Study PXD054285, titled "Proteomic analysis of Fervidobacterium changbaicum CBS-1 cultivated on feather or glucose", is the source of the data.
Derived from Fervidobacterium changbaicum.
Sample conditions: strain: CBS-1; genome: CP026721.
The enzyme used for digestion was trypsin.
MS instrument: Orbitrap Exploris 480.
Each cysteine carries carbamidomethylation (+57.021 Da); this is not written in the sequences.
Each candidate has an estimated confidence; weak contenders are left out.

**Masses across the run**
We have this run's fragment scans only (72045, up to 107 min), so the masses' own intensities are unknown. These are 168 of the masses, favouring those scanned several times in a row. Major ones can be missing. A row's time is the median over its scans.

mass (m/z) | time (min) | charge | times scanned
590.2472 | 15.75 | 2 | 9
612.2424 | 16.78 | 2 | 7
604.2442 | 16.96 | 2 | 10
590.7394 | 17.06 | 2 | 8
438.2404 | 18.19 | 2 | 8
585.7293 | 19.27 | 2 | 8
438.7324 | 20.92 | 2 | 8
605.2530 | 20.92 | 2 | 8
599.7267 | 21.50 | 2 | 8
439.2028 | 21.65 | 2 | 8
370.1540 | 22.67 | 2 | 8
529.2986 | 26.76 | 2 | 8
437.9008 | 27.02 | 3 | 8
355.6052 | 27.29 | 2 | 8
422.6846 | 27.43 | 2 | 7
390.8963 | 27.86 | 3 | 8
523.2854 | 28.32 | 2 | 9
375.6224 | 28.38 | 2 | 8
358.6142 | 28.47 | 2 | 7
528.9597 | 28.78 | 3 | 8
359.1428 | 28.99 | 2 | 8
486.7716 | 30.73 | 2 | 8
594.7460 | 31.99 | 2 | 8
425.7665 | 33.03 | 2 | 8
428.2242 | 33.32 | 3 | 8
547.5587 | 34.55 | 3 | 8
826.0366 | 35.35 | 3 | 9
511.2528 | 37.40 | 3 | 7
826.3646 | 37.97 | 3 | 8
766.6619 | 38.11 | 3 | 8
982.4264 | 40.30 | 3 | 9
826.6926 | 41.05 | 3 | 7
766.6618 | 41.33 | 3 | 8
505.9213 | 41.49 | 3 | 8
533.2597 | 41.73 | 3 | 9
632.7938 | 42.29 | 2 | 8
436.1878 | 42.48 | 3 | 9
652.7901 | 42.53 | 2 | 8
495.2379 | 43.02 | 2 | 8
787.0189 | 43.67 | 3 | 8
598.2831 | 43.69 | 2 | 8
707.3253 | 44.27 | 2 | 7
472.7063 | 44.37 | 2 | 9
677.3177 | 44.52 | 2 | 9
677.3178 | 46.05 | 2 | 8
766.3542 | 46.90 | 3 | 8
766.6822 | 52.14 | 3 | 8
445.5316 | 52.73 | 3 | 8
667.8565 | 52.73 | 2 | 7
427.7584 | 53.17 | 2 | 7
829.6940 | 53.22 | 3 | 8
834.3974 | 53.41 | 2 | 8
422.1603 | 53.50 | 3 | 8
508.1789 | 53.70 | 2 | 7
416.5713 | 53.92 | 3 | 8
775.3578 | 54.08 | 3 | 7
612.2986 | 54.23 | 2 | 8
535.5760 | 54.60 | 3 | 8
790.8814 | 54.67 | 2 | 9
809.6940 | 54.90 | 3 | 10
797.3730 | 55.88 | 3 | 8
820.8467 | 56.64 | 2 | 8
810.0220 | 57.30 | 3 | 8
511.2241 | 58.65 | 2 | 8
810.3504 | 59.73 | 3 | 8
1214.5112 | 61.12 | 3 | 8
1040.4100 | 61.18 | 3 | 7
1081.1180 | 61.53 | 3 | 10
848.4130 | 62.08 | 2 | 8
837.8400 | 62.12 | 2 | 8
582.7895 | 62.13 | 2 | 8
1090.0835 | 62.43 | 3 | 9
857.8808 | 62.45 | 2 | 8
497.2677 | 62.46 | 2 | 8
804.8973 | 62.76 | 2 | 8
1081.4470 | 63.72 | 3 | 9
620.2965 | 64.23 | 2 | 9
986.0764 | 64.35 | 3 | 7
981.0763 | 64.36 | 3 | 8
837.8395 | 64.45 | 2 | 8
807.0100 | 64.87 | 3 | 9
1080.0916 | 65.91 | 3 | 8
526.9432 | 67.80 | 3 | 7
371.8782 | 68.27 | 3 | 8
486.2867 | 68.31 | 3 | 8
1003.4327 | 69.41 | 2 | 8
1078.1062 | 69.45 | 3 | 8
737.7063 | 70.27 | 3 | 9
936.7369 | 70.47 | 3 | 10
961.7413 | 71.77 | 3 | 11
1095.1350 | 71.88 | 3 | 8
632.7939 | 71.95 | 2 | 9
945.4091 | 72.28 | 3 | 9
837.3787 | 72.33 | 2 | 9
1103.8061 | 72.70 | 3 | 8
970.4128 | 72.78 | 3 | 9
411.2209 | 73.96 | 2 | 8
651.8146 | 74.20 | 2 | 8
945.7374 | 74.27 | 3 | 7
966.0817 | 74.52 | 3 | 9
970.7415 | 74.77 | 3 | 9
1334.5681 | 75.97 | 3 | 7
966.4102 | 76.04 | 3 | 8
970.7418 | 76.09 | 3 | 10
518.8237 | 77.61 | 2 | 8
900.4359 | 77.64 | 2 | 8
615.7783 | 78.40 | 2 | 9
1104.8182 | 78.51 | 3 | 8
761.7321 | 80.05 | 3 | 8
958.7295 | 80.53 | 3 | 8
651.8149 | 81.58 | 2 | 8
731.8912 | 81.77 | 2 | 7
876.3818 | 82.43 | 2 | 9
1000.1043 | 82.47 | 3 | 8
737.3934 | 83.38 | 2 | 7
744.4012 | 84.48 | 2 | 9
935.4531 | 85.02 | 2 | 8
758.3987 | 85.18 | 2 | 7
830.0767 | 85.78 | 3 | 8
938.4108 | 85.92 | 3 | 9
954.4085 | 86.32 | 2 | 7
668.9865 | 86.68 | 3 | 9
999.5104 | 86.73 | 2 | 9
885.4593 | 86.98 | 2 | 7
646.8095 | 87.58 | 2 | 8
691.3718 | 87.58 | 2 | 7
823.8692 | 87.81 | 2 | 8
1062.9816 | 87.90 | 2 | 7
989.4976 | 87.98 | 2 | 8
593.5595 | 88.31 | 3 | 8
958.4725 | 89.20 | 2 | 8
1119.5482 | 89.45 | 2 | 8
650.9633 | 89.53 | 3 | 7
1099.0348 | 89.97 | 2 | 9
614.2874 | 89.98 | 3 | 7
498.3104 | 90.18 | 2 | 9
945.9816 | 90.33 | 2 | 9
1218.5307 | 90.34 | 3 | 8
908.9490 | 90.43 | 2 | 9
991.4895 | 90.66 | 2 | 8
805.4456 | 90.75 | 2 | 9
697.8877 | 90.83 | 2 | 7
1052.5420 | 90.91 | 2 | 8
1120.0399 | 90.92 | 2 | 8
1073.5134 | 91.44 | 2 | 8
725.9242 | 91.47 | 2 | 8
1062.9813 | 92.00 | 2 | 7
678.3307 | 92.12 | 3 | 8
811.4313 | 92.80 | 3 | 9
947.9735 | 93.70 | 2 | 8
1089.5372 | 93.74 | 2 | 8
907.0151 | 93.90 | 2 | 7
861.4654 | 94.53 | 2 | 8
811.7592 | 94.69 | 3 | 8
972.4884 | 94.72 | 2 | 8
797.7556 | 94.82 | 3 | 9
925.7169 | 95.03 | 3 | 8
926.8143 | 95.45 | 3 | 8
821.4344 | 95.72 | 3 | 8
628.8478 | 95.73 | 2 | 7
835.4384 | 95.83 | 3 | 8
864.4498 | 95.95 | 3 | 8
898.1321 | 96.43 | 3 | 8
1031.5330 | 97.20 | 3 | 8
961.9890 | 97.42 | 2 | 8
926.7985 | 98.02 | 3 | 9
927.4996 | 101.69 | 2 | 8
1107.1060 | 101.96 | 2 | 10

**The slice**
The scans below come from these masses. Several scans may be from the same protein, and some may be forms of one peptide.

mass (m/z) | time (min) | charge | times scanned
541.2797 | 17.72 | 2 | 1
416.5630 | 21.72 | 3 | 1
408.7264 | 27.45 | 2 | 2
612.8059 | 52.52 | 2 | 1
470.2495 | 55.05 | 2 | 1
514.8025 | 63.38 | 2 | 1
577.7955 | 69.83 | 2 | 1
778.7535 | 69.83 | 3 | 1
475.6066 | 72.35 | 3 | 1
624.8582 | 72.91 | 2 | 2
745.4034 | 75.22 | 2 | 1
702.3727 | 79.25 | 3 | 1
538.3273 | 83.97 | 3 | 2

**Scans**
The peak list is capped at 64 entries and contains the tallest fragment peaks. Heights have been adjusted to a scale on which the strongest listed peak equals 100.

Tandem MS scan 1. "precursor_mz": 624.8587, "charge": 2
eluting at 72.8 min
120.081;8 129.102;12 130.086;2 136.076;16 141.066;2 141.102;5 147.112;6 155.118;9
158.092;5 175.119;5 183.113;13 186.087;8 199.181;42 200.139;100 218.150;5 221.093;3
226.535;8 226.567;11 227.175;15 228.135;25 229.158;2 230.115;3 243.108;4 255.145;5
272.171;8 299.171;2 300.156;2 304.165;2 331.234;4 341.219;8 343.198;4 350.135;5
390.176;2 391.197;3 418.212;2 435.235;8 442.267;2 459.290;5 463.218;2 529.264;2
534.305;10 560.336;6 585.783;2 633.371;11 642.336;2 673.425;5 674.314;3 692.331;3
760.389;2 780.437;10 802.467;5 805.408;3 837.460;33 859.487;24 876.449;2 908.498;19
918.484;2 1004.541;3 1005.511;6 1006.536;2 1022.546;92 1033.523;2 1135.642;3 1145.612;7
Ions assigned: y1 175.119; y2 272.171; y3 435.235; y4 534.305; y5 633.371; y6 780.437; y7 837.460; y8 908.498; y9 1022.546; b2 227.175; b3 341.219; y1-NH3 158.092; y2-NH3 255.145; y3-NH3 418.212; y9-NH3 1005.511; a2 199.181; int(NA) 186.087; int(IN-CO) 200.139; int(IN) 228.135; int(NAG) 243.108; int(INA) 299.171; int(GFV) 304.165; int(NAGF) 390.176; immonium F 120.081; immonium Y 136.076
Top hit: LINAGFVVYPR
How sure: very high
From: Glycosyl transferase family 2 (CBS1_06835, A0ABX5QSG8)

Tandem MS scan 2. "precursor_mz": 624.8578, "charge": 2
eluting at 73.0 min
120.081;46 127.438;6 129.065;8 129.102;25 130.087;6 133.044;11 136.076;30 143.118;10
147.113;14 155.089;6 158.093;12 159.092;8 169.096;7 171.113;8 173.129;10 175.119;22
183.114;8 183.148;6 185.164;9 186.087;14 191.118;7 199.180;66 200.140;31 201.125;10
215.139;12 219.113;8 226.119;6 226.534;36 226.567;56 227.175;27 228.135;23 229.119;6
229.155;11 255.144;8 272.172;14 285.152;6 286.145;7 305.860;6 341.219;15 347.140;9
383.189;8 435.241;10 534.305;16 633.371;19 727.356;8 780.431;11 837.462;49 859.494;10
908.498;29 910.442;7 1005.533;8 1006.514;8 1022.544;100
Same precursor as scan 1 and at about the same time. Recurring here: scan 1's b3, y1, y2, y4, y5, y7, y8 and y9.
Ions assigned: y1 175.119; y2 272.172; y4 534.305; y5 633.371; y7 837.462; y8 908.498; y9 1022.544; b2 227.175; b3 341.219; y1-NH3 158.093; y2-NH3 255.144; a2 199.180; int(AG) 129.065; int(NA) 186.087; int(IN-CO) 200.140; int(IN) 228.135; immonium F 120.081; immonium Y 136.076
Top hit: LINAGFVVYPR
How sure: very high
From: Glycosyl transferase family 2 (CBS1_06835, A0ABX5QSG8)

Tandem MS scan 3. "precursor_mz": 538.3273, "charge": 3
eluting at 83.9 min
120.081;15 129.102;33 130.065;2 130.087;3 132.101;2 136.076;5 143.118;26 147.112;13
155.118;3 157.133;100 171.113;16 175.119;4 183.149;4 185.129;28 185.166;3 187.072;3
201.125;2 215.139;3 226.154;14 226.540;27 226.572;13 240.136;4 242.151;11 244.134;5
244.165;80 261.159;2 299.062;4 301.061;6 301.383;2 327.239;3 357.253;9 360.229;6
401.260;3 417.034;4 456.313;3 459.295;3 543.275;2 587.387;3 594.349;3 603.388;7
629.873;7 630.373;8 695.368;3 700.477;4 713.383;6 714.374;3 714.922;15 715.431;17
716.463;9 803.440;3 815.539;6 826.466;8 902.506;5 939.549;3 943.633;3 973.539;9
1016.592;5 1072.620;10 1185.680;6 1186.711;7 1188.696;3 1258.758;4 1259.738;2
Ions assigned: y1 147.112; y2 244.165; y3 357.253; y4 456.313; y5 603.388; y6 716.463; y7 815.539; y8 943.633; y10 2+ 594.349; y11 1258.758; y11 2+ 629.873; y13 2+ 714.922; b2 185.129; b3 242.151; y1-H2O 129.102; y1-NH3 130.087; y2-H2O 226.154; a2 157.133; int(LG-CO) 143.118; int(LG) 171.113; int(AD) 187.072; int(LF) 261.159; int(VLF) 360.229; int(VLFV) 459.295; immonium F 120.081; y11 2+ 13C 630.373
Top hit: ALGIADEKVLFVLPK
How sure: very high
From: Large ribosomal subunit protein uL4 (rplD, A0ABX5QRJ7)

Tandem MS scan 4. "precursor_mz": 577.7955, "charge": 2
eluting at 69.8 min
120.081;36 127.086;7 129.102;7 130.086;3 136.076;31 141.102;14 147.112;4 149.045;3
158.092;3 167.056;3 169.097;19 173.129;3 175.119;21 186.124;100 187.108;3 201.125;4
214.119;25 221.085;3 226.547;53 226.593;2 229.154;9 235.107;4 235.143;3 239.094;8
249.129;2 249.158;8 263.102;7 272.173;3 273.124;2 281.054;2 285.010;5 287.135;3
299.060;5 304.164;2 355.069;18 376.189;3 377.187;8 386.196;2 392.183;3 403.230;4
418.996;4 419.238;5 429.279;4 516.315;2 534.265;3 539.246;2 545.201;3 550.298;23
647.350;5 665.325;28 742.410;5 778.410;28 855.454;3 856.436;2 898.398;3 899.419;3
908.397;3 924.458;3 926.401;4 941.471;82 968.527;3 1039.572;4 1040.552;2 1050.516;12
Ions assigned: y1 175.119; y2 304.164; y3 403.230; y4 550.298; y5 665.325; y6 778.410; y7 941.471; b2 214.119; y1-NH3 158.092; y2-NH3 287.135; a2 186.124; int(IDF) 376.189; int(YID) 392.183; immonium F 120.081; immonium Y 136.076
Top hit: NVYIDFVER
How sure: very high
From: Glycosyl transferase family 2 (CBS1_06835, A0ABX5QSG8)
Apparently also in the isolation window: FDEYHALAHLDFPR, charge 3, m/z 577.61; its peaks: b2 263.102; y2 272.173; y3 419.238; y4 534.265; y5 647.350; y8 968.527; y9 1039.572

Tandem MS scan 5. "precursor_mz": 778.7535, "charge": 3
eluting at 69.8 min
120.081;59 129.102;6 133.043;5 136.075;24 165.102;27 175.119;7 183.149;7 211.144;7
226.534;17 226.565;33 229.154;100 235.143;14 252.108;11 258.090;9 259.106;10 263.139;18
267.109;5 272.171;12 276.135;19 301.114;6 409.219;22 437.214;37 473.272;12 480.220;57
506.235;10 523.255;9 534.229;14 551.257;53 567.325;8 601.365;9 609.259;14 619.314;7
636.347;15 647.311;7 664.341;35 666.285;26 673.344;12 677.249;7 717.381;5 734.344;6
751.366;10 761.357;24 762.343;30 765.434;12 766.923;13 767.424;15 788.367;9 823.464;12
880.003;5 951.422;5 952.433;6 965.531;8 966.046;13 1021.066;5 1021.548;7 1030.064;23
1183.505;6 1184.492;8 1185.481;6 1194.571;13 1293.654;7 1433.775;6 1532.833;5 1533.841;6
Ions assigned: y4 473.272; y5 601.365; y12 1433.775; y12 2+ 717.381; y13 1532.833; y13 2+ 766.923; y14 2+ 823.464; y15 2+ 880.003; y17 2+ 965.531; y18 2+ 1030.064; b2 276.135; y1-H2O 129.102; y18-H2O 2+ 1021.066; y18-NH3 2+ 1021.548; b2-NH3 259.106; immonium F 120.081; y13 2+ 13C 767.424; y13 13C 1533.841
Top hit: FQEGNLIVVSDIRFDKPQTK
How sure: high
From: Large ribosomal subunit protein uL4 (rplD, A0ABX5QRJ7)

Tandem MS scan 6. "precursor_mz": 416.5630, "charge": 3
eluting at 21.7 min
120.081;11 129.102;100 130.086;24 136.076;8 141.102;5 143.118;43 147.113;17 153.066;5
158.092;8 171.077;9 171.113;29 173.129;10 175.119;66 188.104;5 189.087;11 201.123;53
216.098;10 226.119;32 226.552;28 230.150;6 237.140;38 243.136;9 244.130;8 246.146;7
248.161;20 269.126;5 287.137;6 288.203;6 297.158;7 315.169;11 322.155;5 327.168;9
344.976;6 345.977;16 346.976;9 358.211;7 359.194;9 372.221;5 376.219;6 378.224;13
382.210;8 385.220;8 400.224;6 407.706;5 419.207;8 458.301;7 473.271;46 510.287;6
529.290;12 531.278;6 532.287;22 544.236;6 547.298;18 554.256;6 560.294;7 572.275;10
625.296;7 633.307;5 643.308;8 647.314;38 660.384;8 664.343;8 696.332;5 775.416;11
Ions assigned: y1 147.113; y2 248.161; y3 376.219; y4 473.271; y4 2+ 237.140; y8 2+ 510.287; y9 3+ 378.224; b3 385.220; b4 532.287; b5 647.314; b6 775.416; y1-H2O 129.102; y1-NH3 130.086; y2-H2O 230.150; y3-H2O 358.211; y3-NH3 359.194; a2 201.123; int(PQT) 327.168; int(RFD) 419.207; int(RFDK) 547.298; immonium F 120.081
Top hit: DIRFDKPQTK
How sure: very high
From: Large ribosomal subunit protein uL4 (rplD, A0ABX5QRJ7)

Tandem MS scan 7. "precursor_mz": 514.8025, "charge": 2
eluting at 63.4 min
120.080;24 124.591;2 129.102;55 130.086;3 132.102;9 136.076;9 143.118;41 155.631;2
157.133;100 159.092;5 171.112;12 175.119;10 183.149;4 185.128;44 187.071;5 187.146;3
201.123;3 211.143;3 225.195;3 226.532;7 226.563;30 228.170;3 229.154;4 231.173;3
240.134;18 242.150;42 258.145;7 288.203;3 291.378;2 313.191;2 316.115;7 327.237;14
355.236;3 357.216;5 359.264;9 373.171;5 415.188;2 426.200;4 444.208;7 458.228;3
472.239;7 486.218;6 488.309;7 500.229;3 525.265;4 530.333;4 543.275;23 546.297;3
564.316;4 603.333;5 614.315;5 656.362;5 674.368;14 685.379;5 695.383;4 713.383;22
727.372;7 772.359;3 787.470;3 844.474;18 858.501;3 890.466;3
Against scan 3, the neutral mass is about 584.37 Da lighter. Recurring here: that scan's b2 and b3. Moved by the same mass: scan 3's y7 to 231.173 (y2 here), y8 to 359.264 (y3 here).
Ions assigned: y1 132.102; y2 231.173; y3 359.264; y4 488.309; y5 603.333; y6 674.368; y7 787.470; y8 844.474; b2 185.128; b3 242.150; b4 355.236; y6-H2O 656.362; a2 157.133; a4 327.237; int(ADE) 316.115; int(EKV) 357.216; int(DEK) 373.171; int(ADEK) 444.208; int(DEKV) 472.239
Top hit: ALGIADEKVL
How sure: very high
From: Large ribosomal subunit protein uL4 (rplD, A0ABX5QRJ7)

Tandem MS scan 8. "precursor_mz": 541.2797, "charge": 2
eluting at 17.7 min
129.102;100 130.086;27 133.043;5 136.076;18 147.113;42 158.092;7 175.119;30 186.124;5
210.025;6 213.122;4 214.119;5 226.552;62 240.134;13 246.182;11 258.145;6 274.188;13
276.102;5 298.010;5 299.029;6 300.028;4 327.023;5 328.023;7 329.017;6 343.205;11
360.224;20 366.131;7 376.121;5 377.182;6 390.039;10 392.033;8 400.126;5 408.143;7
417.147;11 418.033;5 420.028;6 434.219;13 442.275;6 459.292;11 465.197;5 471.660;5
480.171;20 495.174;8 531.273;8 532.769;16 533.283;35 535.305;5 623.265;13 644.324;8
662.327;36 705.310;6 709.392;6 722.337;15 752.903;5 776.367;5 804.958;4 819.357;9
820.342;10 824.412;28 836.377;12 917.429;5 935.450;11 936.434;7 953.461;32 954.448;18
Ions assigned: y1 147.113; y2 246.182; y3 360.224; y4 459.292; y6 709.392; y7 824.412; y8 953.461; b2 258.145; b5 623.265; b6 722.337; b7 836.377; b8 935.450; y1-H2O 129.102; y1-NH3 130.086; y8-NH3 936.434; b2-H2O 240.134; b6-NH3 705.310; b7-NH3 819.357; b8-H2O 917.429; prec-NH3 2+ 532.769; int(DSY) 366.131; int(YVN) 377.182; int(DSYV) 465.197; int(EDSY) 495.174; immonium Y 136.076
Top hit: KEDSYVNVK
How sure: very high
From: Large ribosomal subunit protein uL4 (rplD, A0ABX5QRJ7)

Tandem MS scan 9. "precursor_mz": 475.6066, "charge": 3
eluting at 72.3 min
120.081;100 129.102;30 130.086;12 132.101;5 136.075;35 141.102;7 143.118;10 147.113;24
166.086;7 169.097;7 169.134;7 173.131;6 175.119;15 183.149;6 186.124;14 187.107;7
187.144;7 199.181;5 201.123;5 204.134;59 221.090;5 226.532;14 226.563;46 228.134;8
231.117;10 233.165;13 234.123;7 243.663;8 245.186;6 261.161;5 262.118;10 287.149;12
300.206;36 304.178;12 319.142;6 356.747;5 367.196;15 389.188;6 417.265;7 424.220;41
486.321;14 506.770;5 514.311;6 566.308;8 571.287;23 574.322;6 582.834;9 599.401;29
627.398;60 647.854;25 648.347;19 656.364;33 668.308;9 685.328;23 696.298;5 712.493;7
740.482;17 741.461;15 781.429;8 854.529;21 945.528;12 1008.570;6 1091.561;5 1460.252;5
Ions assigned: y1 147.113; y2 204.134; y3 367.196; y4 424.220; y5 571.287; y6 685.328; y9 1008.570; y10 2+ 582.834; y11 2+ 656.364; b2 261.161; b3 417.265; b4 514.311; b5 627.398; b6 740.482; b7 854.529; y1-H2O 129.102; y1-NH3 130.086; y2-H2O 186.124; y2-NH3 187.107; y6-NH3 668.308; y10-NH3 2+ 574.322; y11-NH3 2+ 647.854; a2 233.165; a4 486.321; a5 599.401; int(LN) 228.134; int(NF-CO) 234.123; int(NF) 262.118; int(FR) 304.178; int(NFG) 319.142; immonium F 120.081; immonium Y 136.075
Top hit: IFRPILNFGYGK
How sure: very high
From: Glycosyl transferase family 2 (CBS1_06835, A0ABX5QSG8)

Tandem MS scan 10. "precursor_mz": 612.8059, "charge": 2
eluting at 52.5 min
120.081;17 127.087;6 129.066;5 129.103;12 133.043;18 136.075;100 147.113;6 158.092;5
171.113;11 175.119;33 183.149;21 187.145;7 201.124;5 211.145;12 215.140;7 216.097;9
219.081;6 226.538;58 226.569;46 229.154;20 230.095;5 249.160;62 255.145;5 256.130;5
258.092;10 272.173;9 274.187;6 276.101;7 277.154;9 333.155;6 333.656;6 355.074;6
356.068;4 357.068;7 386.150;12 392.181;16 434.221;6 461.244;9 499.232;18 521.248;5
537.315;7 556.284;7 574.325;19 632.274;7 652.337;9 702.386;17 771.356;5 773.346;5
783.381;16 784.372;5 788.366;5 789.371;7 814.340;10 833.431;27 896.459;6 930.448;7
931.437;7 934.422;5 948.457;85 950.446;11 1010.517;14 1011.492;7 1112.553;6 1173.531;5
Ions assigned: y1 175.119; y4 461.244; y5 574.325; y6 702.386; y7 833.431; y8 948.457; b2 277.154; b3 392.181; y1-NH3 158.092; y8-H2O 930.448; y8-NH3 931.437; a2 249.160; int(LT-CO) 187.145; int(LT) 215.140; int(TN) 216.097; immonium Y 136.075
Top hit: YIDMQLTNAR
How sure: very high
From: Large ribosomal subunit protein uL4 (rplD, A0ABX5QRJ7)

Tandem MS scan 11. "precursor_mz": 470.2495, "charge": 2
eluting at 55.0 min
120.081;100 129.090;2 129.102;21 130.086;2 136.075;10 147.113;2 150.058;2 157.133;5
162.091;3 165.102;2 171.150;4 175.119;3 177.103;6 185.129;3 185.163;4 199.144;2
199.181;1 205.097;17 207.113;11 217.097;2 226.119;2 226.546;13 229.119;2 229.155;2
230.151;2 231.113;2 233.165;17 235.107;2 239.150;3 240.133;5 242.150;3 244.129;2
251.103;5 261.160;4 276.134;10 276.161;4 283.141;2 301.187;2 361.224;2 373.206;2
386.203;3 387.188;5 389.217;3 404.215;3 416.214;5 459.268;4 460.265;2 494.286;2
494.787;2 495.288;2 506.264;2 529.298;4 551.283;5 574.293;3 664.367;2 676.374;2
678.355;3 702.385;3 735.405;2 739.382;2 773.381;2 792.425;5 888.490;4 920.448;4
Ions assigned: y3 404.215; y4 551.283; y5 664.367; y6 735.405; b2 205.097; b3 276.134; b4 389.217; y3-H2O 386.203; y3-NH3 387.188; a2 177.103; a4 361.224; int(AL-CO) 157.133; int(AL) 185.129; int(LF-CO) 233.165; int(GAL) 242.150; int(LF) 261.160; immonium F 120.081
Top hit: FGALFQKE
How sure: very high
From: Glycosyl transferase family 2 (CBS1_06835, A0ABX5QSG8)
Apparently also in the isolation window: FSAIVSVKDIGNR, charge 3, m/z 469.26; its peaks: y1 175.119; b2 235.107; y4 459.268; y5 574.293; y6 702.385; y8 888.490

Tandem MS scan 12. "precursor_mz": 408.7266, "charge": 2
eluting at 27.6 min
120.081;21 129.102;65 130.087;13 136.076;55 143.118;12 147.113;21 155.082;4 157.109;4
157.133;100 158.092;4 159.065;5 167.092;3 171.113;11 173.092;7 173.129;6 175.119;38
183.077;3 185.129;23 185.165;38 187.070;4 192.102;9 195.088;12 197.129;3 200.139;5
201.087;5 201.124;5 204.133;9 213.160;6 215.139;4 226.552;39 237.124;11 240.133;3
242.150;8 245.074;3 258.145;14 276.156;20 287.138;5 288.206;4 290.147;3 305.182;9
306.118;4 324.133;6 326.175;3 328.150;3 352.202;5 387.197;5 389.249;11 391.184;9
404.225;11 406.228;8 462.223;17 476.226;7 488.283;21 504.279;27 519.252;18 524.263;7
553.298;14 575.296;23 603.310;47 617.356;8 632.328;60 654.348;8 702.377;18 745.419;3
Relative to scan 7, this peptide measures about 212.15 Da lighter. Recurring here: scan 7's b2 and b3. Moved by the same mass: scan 7's y3 to 147.113 (y1 here), y4 to 276.156 (y2 here), y5 to 391.184 (y3 here), y6 to 462.223 (y4 here), y8 to 632.328 (y6 here).
Ions assigned: y1 147.113; y2 276.156; y3 391.184; y4 462.223; y5 575.296; y6 632.328; y7 745.419; b2 185.129; b3 242.150; y1-H2O 129.102; y1-NH3 130.087; y2-H2O 258.145; a2 157.133
Top hit: ALGIADEK
How sure: very high
From: Large ribosomal subunit protein uL4 (rplD, A0ABX5QRJ7)

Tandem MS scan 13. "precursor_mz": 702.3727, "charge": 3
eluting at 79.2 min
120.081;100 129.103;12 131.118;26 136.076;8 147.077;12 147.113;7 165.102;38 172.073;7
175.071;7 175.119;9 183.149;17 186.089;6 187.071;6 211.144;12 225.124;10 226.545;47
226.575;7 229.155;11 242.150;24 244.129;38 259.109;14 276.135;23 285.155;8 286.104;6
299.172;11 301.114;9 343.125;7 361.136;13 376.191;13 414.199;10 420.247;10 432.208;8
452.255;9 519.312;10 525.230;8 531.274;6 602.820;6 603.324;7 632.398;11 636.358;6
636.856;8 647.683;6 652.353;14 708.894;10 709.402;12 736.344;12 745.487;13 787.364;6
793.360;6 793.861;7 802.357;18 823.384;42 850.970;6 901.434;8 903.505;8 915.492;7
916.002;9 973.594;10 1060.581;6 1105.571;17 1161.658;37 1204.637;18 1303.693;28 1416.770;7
Compared with scan 5, this peptide measures about 229.14 Da lighter. The peaks in common include that scan's b2. Moved by the same mass, divided by the ion's charge: that scan's y4 to 244.129 (y2 here), y12 to 1204.637 (y10 here), y12 2+ to 602.820 (y10 2+ here), y13 to 1303.693 (y11 here), y13 2+ to 652.353 (y11 2+ here).
Ions assigned: y1 147.077; y2 244.129; y7 903.505; y7 2+ 452.255; y9 1105.571; y10 1204.637; y10 2+ 602.820; y11 1303.693; y11 2+ 652.353; y12 1416.770; y12 2+ 708.894; y15 2+ 850.970; y16 2+ 915.492; b2 276.135; b2-NH3 259.109; int(GNL) 285.155; int(EGN) 301.114; int(EGNL) 414.199; immonium F 120.081; y10 2+ 13C 603.324; y12 2+ 13C 709.402; y16 2+ 13C 916.002
Top hit: FQEGNLIVVSDIRFDKPQ
How sure: very high
From: Large ribosomal subunit protein uL4 (rplD, A0ABX5QRJ7)

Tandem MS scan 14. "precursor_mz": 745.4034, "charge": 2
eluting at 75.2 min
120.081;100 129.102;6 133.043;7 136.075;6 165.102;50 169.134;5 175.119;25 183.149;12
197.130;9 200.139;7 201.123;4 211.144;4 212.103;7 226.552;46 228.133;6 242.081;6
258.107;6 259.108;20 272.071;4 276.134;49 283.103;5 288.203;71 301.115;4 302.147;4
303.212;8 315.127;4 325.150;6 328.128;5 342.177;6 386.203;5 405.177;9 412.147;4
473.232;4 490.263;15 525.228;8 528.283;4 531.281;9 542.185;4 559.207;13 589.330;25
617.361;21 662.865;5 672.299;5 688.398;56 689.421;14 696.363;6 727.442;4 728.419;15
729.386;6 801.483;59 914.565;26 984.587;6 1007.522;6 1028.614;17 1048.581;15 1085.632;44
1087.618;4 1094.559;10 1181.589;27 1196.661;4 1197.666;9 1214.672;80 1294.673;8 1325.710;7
Compared with scan 13, this peptide measures about 615.30 Da lighter. Recurring here: that scan's b2. Moved by the same mass: scan 13's y7 to 288.203 (y2 here), y9 to 490.263 (y4 here), y10 to 589.330 (y5 here), y11 to 688.398 (y6 here), y12 to 801.483 (y7 here).
Ions assigned: y1 175.119; y2 288.203; y4 490.263; y5 589.330; y6 688.398; y7 801.483; y8 914.565; y9 1028.614; y10 1085.632; y11 1214.672; b2 276.134; b3 405.177; y3-NH3 386.203; y4-NH3 473.232; y11-H2O 1196.661; y12-NH3 1325.710; y12-H2O 2+ 662.865; b2-NH3 259.108; b6-NH3 672.299; int(NL-CO) 200.139; int(NL) 228.133; int(QE) 258.107; int(EGN-H2O) 283.103; int(EGN) 301.115; int(QEG) 315.127; immonium F 120.081
Top hit: FQEGNLIVVSDIR
How sure: very high
From: Large ribosomal subunit protein uL4 (rplD, A0ABX5QRJ7)

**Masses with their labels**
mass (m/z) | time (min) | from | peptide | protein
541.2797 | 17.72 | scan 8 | KEDSYVNVK | rplD
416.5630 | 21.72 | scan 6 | DIRFDKPQTK | rplD
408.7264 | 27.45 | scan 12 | ALGIADEK | rplD
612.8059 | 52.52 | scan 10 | YIDMQLTNAR | rplD
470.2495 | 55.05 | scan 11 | FGALFQKE | Glycosyl transferase family 2 (A0ABX5QSG8)
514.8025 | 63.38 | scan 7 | ALGIADEKVL | rplD
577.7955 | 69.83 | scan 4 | NVYIDFVER | Glycosyl transferase family 2 (A0ABX5QSG8)
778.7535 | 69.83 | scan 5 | FQEGNLIVVSDIRFDKPQTK | rplD
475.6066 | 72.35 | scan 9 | IFRPILNFGYGK | Glycosyl transferase family 2 (A0ABX5QSG8)
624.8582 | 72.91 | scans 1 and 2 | LINAGFVVYPR | Glycosyl transferase family 2 (A0ABX5QSG8)
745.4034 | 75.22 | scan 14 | FQEGNLIVVSDIR | rplD
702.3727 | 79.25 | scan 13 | FQEGNLIVVSDIRFDKPQ | rplD
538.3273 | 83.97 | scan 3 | ALGIADEKVLFVLPK | rplD

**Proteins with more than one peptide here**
- Scans 1, 2, 4, 9 and 11: 4 peptides of Glycosyl transferase family 2 (CBS1_06835, A0ABX5QSG8). These scans cover residues 152-171, 245-256 and 282-289 of its 289 residues.
- Scans 3, 5, 6, 7, 8, 10, 12, 13 and 14: 9 peptides of Large ribosomal subunit protein uL4 (rplD, A0ABX5QRJ7). These scans cover residues 36-45, 118-137 and 145-168 of its 223 residues.